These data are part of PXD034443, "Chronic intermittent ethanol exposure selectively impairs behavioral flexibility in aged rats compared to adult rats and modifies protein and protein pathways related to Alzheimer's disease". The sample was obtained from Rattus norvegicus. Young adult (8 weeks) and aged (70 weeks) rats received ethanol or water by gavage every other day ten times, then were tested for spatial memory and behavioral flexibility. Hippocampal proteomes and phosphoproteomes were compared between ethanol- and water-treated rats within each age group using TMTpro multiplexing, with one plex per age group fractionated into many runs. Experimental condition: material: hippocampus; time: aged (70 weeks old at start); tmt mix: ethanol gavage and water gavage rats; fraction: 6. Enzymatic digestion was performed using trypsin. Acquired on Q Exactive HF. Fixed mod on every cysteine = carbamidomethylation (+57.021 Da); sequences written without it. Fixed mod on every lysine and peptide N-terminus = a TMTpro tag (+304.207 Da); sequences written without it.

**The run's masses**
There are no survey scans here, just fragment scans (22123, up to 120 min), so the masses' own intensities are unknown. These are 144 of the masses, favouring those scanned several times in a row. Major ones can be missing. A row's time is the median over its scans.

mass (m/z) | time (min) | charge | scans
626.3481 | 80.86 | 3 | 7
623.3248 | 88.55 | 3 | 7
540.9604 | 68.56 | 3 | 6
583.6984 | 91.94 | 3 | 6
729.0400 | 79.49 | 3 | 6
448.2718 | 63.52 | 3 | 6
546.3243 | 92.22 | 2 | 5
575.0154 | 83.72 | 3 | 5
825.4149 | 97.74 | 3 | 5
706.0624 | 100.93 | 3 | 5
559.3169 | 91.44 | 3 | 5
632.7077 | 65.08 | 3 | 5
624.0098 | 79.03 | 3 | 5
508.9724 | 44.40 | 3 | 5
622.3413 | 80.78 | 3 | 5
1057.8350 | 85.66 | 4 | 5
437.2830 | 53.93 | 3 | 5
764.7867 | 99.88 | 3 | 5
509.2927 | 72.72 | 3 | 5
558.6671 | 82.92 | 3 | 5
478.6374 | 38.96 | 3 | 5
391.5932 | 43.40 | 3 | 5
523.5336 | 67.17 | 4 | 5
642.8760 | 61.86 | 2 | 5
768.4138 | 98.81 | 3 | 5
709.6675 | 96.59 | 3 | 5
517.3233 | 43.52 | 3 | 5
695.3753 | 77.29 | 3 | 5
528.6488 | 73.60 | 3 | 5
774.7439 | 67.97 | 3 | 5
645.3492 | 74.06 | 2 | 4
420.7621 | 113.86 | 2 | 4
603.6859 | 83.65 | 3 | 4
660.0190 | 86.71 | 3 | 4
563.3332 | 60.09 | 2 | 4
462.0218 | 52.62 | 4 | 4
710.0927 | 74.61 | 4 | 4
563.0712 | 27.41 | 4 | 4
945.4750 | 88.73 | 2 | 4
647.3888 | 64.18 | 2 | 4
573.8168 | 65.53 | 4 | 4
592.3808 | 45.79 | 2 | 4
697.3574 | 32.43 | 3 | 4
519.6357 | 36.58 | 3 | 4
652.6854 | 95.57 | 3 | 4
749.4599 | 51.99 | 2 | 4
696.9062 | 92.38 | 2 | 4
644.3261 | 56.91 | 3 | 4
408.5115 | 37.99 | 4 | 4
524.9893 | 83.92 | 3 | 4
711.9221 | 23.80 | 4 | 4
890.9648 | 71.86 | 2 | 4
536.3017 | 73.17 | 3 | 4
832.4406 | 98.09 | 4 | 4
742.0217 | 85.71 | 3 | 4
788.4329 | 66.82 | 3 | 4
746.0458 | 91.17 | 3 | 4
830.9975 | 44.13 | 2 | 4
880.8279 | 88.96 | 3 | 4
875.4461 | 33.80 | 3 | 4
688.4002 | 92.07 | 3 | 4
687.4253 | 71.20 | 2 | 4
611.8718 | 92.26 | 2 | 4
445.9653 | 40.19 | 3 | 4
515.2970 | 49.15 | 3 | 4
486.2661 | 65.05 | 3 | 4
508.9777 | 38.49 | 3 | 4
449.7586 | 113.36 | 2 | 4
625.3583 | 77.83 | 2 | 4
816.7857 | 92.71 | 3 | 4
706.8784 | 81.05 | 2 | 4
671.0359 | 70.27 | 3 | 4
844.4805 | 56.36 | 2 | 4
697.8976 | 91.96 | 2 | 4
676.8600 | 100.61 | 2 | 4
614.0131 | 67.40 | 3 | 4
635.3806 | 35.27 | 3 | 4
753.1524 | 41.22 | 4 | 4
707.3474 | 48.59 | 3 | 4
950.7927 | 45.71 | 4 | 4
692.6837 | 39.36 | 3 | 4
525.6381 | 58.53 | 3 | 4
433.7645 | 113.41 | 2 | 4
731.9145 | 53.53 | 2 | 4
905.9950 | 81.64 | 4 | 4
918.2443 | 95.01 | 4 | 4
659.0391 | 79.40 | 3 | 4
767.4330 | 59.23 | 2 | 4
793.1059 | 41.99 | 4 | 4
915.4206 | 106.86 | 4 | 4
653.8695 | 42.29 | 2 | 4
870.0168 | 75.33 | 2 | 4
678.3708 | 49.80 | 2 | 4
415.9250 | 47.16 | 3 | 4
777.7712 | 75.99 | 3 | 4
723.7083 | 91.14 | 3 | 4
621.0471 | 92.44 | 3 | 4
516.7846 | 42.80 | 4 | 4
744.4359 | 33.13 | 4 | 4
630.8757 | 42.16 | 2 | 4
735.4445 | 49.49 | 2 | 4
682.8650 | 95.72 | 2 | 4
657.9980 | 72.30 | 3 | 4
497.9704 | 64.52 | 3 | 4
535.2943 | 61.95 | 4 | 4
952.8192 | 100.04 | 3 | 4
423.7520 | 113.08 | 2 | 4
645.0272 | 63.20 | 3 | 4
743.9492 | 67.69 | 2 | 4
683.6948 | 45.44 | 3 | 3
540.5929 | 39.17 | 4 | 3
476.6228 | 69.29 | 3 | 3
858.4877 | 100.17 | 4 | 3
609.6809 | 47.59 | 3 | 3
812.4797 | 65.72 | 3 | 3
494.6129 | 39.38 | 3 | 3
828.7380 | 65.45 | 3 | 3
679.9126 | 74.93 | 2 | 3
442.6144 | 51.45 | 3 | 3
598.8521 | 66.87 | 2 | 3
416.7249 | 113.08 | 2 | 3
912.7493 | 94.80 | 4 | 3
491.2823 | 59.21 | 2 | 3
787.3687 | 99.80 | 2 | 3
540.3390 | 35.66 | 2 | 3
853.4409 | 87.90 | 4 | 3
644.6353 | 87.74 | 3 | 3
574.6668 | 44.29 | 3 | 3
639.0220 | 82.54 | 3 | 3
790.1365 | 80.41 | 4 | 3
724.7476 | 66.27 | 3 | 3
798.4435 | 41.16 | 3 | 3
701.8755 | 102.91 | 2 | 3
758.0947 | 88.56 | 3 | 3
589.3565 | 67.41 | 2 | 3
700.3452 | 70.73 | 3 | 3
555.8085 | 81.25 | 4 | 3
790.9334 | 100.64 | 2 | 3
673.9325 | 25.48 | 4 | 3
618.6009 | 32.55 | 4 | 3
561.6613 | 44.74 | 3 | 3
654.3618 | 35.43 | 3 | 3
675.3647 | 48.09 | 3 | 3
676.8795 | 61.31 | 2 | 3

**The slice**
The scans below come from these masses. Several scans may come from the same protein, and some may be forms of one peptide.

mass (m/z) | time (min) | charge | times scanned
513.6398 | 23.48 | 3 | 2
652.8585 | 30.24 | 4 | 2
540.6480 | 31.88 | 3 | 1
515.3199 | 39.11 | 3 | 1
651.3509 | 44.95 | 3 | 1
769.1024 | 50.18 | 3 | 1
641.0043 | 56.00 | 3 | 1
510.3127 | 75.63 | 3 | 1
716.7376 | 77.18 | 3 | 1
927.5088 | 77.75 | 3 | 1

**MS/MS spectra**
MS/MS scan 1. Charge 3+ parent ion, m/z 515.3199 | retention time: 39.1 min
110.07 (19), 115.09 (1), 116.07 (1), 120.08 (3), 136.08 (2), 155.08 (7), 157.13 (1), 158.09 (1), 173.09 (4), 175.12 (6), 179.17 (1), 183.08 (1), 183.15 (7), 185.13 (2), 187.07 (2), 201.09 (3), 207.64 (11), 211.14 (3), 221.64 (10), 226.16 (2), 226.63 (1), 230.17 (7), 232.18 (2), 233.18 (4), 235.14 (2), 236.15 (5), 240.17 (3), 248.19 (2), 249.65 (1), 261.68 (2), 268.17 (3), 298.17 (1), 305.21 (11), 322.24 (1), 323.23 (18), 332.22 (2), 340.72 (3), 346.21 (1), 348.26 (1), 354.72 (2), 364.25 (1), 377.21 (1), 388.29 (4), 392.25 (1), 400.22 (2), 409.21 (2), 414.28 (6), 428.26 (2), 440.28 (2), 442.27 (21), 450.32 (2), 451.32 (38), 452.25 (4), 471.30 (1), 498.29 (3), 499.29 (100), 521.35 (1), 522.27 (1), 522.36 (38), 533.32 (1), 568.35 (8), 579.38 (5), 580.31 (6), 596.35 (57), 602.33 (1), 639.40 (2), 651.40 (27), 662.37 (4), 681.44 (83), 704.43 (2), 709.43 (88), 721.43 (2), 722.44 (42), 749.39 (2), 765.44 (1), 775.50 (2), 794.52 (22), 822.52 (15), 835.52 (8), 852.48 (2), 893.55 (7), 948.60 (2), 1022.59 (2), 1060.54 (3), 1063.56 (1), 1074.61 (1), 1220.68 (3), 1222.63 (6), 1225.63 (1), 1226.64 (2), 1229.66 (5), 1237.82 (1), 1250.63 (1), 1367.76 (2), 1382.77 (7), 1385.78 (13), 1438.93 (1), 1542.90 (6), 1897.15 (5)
Plausible peptides:
- HGPLIAEAK (prob. 99%)
What each peak is:
y1+: 451.32
y1++: 226.16
y2+: 522.36
y2++: 261.68
y3+: 651.40
y4+: 722.44
y5+: 835.52
y6+: 948.60
b1+: 442.27
b1++: 221.64
b2+: 499.29
b3+: 596.35
b4+: 709.43
b5+: 822.52
b6+: 893.55
b7+: 1022.59
y4-H2O+: 704.43
b4-H2O++: 346.21
a1+: 414.28
a2+: 471.30
a3+: 568.35
a4+: 681.44
a5+: 794.52
GP internal: 155.08
IA-CO internal: 157.13
AE-CO internal: 173.09
AE-H2O internal: 183.08
PL-CO internal: 183.15
IA internal: 185.13
AE internal: 201.09
PL internal: 211.14
GPL internal: 268.17
imm(H): 110.07
tag ion: 305.21

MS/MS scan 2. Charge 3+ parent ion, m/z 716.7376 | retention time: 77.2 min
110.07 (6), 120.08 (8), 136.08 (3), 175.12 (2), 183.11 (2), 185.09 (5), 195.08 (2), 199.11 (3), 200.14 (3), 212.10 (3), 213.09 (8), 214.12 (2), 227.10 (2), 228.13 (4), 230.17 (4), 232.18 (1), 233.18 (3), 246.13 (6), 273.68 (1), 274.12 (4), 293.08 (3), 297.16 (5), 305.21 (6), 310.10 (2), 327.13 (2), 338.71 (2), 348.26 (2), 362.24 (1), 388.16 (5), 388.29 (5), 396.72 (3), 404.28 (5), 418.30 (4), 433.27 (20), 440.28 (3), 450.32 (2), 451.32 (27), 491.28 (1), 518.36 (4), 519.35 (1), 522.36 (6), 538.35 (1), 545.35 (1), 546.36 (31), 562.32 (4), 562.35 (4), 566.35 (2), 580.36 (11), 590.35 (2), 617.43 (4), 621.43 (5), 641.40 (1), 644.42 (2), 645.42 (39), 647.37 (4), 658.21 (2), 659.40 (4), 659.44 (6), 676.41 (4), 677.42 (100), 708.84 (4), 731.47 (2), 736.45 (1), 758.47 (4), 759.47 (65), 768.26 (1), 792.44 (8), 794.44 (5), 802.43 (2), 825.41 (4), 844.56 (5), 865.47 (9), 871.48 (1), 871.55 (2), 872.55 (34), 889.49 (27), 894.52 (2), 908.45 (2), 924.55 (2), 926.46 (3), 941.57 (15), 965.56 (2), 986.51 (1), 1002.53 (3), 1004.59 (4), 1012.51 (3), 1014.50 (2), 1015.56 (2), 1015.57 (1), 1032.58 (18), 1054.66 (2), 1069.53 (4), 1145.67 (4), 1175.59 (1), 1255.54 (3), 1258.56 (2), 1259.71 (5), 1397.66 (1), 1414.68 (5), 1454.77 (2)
Plausible peptides:
- QLVNICINPDPEK (prob. 99%)
What each peak is:
y1+: 451.32
y2+: 580.36
y3+: 677.42
y4+: 792.44
y4++: 396.72
y5+: 889.49
b1+: 433.27
b2+: 546.36
b3+: 645.42
b4+: 759.47
b5+: 872.55
b6+: 1032.58
b7+: 1145.67
b8+: 1259.71
y2-H2O+: 562.35
y3-H2O+: 659.40
y5-H2O+: 871.48
y6-NH3+: 986.51
b6-NH3+: 1015.56
b10-NH3+: 1454.77
a2+: 518.36
a3+: 617.43
a4+: 731.47
a5+: 844.56
a6+: 1004.59
PD-CO internal: 185.09
PE-CO internal: 199.11
NI-CO internal: 200.14
NP internal: 212.10
PD internal: 213.09
VN internal: 214.12
PE internal: 227.10
NI internal: 228.13
IC-CO internal: 246.13
IC internal: 274.12
NPD internal: 327.13
NIC internal: 388.16
tag ion: 305.21

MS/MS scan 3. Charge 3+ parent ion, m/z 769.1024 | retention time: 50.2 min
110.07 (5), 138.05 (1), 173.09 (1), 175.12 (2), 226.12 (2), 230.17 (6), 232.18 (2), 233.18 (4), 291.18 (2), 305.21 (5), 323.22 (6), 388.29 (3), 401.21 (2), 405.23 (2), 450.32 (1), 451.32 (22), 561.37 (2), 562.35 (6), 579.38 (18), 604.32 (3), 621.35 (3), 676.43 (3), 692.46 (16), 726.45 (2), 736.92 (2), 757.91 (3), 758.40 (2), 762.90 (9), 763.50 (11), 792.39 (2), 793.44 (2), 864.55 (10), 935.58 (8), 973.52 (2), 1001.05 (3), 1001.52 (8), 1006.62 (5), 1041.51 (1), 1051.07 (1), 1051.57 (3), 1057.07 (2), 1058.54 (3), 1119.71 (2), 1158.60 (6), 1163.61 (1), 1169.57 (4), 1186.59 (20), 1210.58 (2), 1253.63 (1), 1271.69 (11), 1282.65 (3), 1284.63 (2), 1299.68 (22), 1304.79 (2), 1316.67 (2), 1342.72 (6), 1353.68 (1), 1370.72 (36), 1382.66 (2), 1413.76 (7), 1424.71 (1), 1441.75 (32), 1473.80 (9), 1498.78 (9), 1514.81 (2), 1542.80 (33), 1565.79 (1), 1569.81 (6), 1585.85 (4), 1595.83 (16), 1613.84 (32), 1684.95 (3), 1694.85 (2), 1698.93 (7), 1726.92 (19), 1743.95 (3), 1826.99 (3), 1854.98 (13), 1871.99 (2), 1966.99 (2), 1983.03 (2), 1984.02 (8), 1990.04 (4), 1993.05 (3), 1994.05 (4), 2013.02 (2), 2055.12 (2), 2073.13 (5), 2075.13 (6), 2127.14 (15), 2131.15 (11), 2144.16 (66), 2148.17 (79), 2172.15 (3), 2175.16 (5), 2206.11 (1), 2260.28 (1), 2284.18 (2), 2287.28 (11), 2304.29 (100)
Plausible peptides:
- CRPGPEGQLAATALQK (prob. 99%)
What each peak is:
y1+: 451.32
y2+: 579.38
y3+: 692.46
y4+: 763.50
y5+: 864.55
y6+: 935.58
y7+: 1006.62
y8+: 1119.71
y10+: 1304.79
y14+: 1684.95
b2+: 621.35
b6+: 1001.52
b7+: 1058.54
b8+: 1186.59
b9+: 1299.68
b10+: 1370.72
b11+: 1441.75
b12+: 1542.80
b13+: 1613.84
b14+: 1726.92
b15+: 1854.98
y2-H2O+: 561.37
y2-NH3+: 562.35
b2-NH3+: 604.32
b4-NH3+: 758.40
b7-NH3+: 1041.51
b8-NH3+: 1169.57
b9-NH3+: 1282.65
b10-NH3+: 1353.68
b12-H2O++: 762.90
b13-H2O+: 1595.83
a6+: 973.52
a8+: 1158.60
a9+: 1271.69
a10+: 1342.72
a11+: 1413.76
a12+: 1514.81
a13+: 1585.85
a14+: 1698.93
a15+: 1826.99
AT internal: 173.09
tag ion: 305.21

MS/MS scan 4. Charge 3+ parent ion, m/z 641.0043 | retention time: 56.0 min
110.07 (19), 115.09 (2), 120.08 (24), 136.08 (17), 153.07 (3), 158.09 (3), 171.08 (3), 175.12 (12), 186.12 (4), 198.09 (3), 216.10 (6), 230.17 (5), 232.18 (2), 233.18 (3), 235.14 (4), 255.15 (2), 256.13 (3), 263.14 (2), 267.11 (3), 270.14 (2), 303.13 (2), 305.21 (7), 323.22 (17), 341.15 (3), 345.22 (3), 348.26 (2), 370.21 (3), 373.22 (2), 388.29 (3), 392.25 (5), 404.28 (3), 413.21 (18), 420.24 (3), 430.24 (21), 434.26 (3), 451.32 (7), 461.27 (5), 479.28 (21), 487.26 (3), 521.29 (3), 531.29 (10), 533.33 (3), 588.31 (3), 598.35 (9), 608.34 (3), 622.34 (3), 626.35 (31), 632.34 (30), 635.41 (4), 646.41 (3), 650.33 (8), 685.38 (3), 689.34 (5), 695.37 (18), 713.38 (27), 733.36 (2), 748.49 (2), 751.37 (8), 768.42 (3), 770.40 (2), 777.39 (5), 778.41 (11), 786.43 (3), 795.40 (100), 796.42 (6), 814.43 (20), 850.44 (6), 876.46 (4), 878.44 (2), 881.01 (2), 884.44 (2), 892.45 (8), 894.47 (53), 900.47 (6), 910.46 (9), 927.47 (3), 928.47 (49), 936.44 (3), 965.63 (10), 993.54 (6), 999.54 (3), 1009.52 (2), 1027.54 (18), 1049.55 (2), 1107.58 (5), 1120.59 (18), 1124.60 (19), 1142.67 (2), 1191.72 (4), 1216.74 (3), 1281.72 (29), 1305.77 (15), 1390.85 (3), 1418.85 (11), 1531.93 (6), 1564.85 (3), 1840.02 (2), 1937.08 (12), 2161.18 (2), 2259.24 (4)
Plausible peptides:
- SSFSTNVVYTTPGTR (prob. 99%)
What each peak is:
y1+: 175.12
y4+: 430.24
y5+: 531.29
y6+: 632.34
y7+: 795.40
y8+: 894.47
y9+: 993.54
y10+: 1107.58
b1+: 392.25
b2+: 479.28
b3+: 626.35
b4+: 713.38
b5+: 814.43
b6+: 928.47
b7+: 1027.54
y1-NH3+: 158.09
y4-NH3+: 413.21
y7-H2O+: 777.39
y8-H2O+: 876.46
b2-H2O+: 461.27
b3-H2O+: 608.34
b4-H2O+: 695.37
b5-H2O+: 796.42
b6-H2O+: 910.46
a3+: 598.35
a4+: 685.38
a6+: 900.47
a7+: 999.54
TN-H2O internal: 198.09
TN internal: 216.10
VY-CO internal: 235.14
TPG internal: 256.13
VY internal: 263.14
STN internal: 303.13
imm(F): 120.08
imm(Y): 136.08
tag ion: 305.21

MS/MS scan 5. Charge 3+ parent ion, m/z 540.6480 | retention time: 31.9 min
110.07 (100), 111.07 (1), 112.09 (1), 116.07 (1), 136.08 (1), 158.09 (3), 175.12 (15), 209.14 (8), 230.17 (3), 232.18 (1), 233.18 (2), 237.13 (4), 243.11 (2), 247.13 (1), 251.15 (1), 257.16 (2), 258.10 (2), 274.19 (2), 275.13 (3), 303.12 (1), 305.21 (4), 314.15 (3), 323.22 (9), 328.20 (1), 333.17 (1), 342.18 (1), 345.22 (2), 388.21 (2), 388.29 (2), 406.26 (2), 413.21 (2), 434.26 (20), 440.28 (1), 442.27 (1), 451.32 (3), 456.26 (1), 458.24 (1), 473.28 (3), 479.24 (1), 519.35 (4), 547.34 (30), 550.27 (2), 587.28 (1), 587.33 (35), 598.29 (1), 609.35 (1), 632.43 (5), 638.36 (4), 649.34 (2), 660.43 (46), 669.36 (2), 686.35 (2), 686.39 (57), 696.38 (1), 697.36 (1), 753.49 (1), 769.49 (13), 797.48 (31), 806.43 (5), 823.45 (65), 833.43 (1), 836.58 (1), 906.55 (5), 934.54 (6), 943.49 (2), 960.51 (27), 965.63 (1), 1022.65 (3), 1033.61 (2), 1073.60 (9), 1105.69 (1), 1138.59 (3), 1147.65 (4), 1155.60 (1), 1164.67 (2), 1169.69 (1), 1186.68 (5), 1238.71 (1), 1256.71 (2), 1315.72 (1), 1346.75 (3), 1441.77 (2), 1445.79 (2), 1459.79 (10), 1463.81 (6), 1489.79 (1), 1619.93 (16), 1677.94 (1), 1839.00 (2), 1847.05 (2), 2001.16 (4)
Plausible peptides:
- EILHHVNQAVR (prob. 99%)
What each peak is:
y1+: 175.12
y2+: 274.19
y3+: 345.22
y4+: 473.28
y5+: 587.33
y6+: 686.39
y7+: 823.45
y8+: 960.51
y9+: 1073.60
y10+: 1186.68
b1+: 434.26
b2+: 547.34
b3+: 660.43
b4+: 797.48
b5+: 934.54
b6+: 1033.61
b7+: 1147.65
b8++: 638.36
b9+: 1346.75
y1-NH3+: 158.09
y2-NH3+: 257.16
y3-NH3+: 328.20
y4-NH3+: 456.26
y6-NH3+: 669.36
y7-NH3+: 806.43
y8-NH3+: 943.49
a1+: 406.26
a2+: 519.35
a3+: 632.43
a4+: 769.49
a5+: 906.55
p+: 1619.93
HV-CO internal: 209.14
HV internal: 237.13
NQ internal: 243.11
HH-CO internal: 247.13
LH internal: 251.15
HH internal: 275.13
NQA internal: 314.15
VNQ internal: 342.18
LHH internal: 388.21
VNQA internal: 413.21
HVNQ internal: 479.24
imm(H): 110.07
imm(R-NH3): 112.09
tag ion: 305.21

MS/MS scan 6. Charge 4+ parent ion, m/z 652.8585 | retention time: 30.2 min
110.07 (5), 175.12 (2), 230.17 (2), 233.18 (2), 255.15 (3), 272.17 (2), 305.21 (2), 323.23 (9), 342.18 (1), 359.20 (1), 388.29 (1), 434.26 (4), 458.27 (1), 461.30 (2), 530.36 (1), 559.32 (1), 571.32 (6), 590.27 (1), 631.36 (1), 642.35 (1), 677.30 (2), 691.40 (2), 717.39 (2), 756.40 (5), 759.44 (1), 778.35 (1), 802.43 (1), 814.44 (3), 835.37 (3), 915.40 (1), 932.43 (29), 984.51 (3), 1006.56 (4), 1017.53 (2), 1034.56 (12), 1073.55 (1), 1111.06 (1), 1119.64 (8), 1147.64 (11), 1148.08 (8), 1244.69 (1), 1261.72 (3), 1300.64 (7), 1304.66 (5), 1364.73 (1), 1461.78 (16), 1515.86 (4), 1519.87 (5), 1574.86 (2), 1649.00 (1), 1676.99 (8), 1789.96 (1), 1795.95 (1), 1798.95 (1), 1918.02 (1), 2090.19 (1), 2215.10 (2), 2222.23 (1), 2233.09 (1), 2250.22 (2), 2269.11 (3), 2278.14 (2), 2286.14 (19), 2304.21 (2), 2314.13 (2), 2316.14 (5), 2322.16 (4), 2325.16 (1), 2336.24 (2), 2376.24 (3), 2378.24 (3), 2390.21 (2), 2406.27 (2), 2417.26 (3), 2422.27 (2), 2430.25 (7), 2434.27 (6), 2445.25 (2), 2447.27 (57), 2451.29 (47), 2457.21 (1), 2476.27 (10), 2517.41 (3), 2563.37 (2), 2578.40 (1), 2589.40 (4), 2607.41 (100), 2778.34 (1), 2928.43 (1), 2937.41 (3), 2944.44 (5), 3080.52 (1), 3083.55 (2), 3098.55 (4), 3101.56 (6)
Plausible peptides:
- RTEQSQLPKPGTSACSPR (prob. 99%)
What each peak is:
y1+: 175.12
y2+: 272.17
y3+: 359.20
y5+: 590.27
y6+: 677.30
y7+: 778.35
y8+: 835.37
y9+: 932.43
y10+: 1364.73
y11+: 1461.78
y12+: 1574.86
y14+: 1789.96
y15+: 1918.02
b3+: 691.40
b6+: 1034.56
b7+: 1147.64
b8+: 1244.69
b9+: 1676.99
b14+: 2090.19
b15+: 2250.22
y2-NH3+: 255.15
y3-NH3+: 342.18
y9-NH3+: 915.40
b6-NH3+: 1017.53
b17-NH3+: 2417.26
a6+: 1006.56
a7+: 1119.64
a9+: 1649.00
a15+: 2222.23
tag ion: 305.21

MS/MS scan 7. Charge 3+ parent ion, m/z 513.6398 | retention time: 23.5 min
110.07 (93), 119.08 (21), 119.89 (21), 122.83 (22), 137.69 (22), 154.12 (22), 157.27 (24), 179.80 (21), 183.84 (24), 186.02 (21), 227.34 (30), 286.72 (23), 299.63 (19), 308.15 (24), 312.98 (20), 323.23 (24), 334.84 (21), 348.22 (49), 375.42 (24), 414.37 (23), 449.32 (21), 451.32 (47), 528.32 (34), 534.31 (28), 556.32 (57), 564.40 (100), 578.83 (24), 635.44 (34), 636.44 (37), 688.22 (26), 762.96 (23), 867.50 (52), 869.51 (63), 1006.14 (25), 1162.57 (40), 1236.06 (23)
Plausible peptides:
- NHPNHALK (prob. 95%)
What each peak is:
y1+: 451.32
y2+: 564.40
y3+: 635.44
b2+: 556.32
y5-NH3+: 869.51
a2+: 528.32
imm(H): 110.07

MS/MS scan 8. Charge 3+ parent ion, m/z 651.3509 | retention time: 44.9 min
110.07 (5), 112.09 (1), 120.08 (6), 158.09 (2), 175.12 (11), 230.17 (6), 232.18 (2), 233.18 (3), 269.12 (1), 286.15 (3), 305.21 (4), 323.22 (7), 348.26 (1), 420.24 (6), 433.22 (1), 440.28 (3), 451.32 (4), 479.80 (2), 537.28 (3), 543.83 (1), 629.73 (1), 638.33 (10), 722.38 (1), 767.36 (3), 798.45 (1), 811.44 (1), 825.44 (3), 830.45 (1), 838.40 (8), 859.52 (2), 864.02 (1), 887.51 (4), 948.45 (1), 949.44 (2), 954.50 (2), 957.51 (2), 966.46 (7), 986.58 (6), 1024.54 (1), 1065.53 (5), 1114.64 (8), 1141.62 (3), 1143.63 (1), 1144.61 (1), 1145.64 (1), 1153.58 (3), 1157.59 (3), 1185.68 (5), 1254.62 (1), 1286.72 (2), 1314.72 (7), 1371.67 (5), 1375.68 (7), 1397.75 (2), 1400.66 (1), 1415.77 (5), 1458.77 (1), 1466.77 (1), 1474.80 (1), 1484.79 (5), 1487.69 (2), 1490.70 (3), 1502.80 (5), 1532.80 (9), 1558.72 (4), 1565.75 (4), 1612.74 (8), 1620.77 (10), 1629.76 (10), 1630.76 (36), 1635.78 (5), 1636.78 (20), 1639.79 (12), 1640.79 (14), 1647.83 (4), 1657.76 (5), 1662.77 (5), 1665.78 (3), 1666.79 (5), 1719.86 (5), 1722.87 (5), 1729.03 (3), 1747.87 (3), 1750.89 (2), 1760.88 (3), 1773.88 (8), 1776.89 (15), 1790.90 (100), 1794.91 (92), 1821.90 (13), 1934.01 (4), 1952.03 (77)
Plausible peptides: unknown

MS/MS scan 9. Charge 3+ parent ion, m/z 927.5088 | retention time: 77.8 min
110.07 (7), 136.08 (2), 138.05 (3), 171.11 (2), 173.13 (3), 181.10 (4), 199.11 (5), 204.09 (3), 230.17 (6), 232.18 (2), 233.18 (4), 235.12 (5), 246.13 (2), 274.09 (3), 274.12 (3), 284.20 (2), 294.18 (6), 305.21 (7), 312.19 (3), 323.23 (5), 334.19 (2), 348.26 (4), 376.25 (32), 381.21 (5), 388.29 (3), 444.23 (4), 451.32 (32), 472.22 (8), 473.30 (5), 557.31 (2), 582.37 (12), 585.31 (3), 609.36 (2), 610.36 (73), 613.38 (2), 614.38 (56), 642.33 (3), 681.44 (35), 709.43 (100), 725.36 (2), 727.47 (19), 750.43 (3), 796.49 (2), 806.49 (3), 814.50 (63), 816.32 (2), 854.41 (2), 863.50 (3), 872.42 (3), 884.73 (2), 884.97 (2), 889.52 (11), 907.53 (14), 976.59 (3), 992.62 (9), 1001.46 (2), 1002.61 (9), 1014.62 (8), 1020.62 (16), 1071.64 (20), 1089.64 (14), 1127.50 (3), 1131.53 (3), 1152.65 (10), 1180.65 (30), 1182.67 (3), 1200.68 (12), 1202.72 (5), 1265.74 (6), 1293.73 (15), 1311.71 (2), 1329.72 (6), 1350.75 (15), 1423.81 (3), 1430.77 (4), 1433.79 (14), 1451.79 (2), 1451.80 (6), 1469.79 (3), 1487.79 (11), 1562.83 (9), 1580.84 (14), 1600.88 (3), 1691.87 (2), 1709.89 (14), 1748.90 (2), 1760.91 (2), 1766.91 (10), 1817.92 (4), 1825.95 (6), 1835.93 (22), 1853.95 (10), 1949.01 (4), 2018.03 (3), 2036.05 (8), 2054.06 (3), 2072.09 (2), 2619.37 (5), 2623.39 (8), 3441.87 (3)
Plausible peptides:
- APHVPTICLGTEEGSISIYK (prob. 99%)
What each peak is:
y1+: 451.32
y2+: 614.38
y3+: 727.47
y4+: 814.50
y6+: 1014.62
y7+: 1071.64
y8+: 1200.68
y9+: 1329.72
y10+: 1430.77
y11+: 1487.79
y12+: 1600.88
y13+: 1760.91
y16+: 2072.09
b1+: 376.25
b2+: 473.30
b3+: 610.36
b4+: 709.43
b5+: 806.49
b6+: 907.53
b7+: 1020.62
b8+: 1180.65
b9+: 1293.73
b10+: 1350.75
b11+: 1451.80
b12+: 1580.84
b13+: 1709.89
b14+: 1766.91
b15+: 1853.95
b17+: 2054.06
y4-H2O+: 796.49
y8-H2O+: 1182.67
y9-H2O+: 1311.71
y11-H2O+: 1469.79
b6-H2O+: 889.52
b7-H2O+: 1002.61
b11-H2O+: 1433.79
b12-H2O+: 1562.83
b13-H2O+: 1691.87
b14-H2O+: 1748.90
b15-H2O+: 1835.93
b16-H2O+: 1949.01
b17-H2O+: 2036.05
a1+: 348.26
a3+: 582.37
a4+: 681.44
a7+: 992.62
a8+: 1152.65
a9+: 1265.74
a11+: 1423.81
a15+: 1825.95
LG internal: 171.11
PT-H2O internal: 181.10
PT internal: 199.11
PH internal: 235.12
IC-CO internal: 246.13
IC internal: 274.12
PTI-H2O internal: 294.18
PTI internal: 312.19
PHV internal: 334.19
ICLG internal: 444.23
PTIC internal: 472.22
PTICL internal: 585.31
PTICLG internal: 642.33
imm(H): 110.07
imm(Y): 136.08
tag ion: 305.21

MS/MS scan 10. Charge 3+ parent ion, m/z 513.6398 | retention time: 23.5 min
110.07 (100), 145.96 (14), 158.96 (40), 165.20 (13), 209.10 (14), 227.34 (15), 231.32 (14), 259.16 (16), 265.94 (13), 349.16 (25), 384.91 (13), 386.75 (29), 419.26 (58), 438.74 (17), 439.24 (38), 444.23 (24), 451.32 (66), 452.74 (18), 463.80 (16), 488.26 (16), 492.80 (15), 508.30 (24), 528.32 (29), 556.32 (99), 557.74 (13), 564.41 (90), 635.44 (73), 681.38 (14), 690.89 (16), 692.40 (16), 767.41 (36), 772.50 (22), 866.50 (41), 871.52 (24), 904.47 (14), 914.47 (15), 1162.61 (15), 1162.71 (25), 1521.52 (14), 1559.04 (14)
The same precursor as scan 7 and at about the same time. The peaks in common include scan 7's b2+, y1+, y2+ and y3+.
Plausible peptides:
- NHPNHALK (prob. 99%)
What each peak is:
y1+: 451.32
y2+: 564.41
y3+: 635.44
y4+: 772.50
y4++: 386.75
b1+: 419.26
b2+: 556.32
b4+: 767.41
b5+: 904.47
b5++: 452.74
b6++: 488.26
b5-NH3++: 444.23
a2+: 528.32
HA internal: 209.10
HPN internal: 349.16
imm(H): 110.07

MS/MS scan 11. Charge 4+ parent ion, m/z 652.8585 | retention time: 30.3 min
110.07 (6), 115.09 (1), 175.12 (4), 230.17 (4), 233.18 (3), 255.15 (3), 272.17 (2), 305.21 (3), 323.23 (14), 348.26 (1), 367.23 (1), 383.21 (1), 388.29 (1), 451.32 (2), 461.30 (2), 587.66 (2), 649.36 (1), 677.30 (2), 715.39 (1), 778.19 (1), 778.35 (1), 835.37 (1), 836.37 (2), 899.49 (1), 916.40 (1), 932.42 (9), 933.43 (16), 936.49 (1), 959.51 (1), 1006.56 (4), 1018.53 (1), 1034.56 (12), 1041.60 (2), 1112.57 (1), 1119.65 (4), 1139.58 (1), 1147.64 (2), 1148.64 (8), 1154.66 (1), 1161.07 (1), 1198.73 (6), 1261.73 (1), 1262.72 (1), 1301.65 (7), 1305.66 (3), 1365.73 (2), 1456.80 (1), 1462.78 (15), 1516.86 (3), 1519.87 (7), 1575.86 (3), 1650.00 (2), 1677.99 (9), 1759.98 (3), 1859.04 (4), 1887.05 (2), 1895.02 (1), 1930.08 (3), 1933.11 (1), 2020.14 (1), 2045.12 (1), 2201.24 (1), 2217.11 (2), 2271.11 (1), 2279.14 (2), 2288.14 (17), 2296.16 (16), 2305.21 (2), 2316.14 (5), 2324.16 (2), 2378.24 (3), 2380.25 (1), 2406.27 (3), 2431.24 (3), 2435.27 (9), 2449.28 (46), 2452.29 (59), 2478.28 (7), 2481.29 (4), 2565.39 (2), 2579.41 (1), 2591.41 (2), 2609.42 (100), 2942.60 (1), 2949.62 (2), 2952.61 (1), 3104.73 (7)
Same precursor as scan 6 and at about the same time. Recurring here: that scan's b6+, b7+, y1+, y2+, y6+, y7+, y8+ and y9+.
Plausible peptides:
- RTEQSQLPKPGTSACSPR (prob. 90%)
What each peak is:
y1+: 175.12
y2+: 272.17
y6+: 677.30
y7+: 778.35
y8+: 835.37
y9+: 932.42
y15++: 959.51
b6+: 1034.56
b7+: 1147.64
y2-NH3+: 255.15
a6+: 1006.56
a7+: 1119.65
tag ion: 305.21

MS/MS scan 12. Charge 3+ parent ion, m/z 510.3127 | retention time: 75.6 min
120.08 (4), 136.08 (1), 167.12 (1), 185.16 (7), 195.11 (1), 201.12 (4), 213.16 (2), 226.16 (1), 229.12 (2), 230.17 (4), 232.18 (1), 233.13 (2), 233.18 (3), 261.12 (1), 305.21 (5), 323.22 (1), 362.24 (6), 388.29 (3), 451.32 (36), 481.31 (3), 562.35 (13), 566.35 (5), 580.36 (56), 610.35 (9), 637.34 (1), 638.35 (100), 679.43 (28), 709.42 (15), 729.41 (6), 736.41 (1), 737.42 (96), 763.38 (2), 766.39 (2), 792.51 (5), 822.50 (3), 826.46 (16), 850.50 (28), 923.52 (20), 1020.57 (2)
Plausible peptides:
- GFEVLVEK (prob. 99%)
What each peak is:
y1+: 451.32
y1++: 226.16
y2+: 580.36
y3+: 679.43
y4+: 792.51
b1+: 362.24
b3+: 638.35
b4+: 737.42
b5+: 850.50
y2-H2O+: 562.35
a2+: 481.31
a3+: 610.35
a4+: 709.42
a5+: 822.50
VL-CO internal: 185.16
EV-CO internal: 201.12
VL internal: 213.16
EV internal: 229.12
imm(F): 120.08
tag ion: 305.21

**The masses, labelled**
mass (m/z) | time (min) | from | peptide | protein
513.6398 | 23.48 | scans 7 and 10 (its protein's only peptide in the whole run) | NHPNHALK | Gjb6 (rests on one peptide)
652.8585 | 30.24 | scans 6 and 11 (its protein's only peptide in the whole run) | RTEQSQLPKPGTSACSPR | Jcad (rests on one peptide)
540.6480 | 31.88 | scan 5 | EILHHVNQAVR | Arhgef1
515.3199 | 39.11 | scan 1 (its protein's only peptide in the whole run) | HGPLIAEAK | Tnxb (rests on one peptide)
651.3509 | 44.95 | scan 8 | no label | -
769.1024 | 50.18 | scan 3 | CRPGPEGQLAATALQK | Arhgef1
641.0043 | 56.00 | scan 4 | SSFSTNVVYTTPGTR | Adcy1
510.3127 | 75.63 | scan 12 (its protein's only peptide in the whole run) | GFEVLVEK | Mtmr2 (rests on one peptide)
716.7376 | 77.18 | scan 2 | QLVNICINPDPEK | Nek7
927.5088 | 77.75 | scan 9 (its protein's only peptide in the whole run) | APHVPTICLGTEEGSISIYK | Arhgef10 (rests on one peptide)

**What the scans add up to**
- Scans 3 and 5: 2 peptides of Rho guanine nucleotide exchange factor 1 (Arhgef1, Q9Z1I6). These scans cover residues 595-605 and 813-828 of its 919 residues.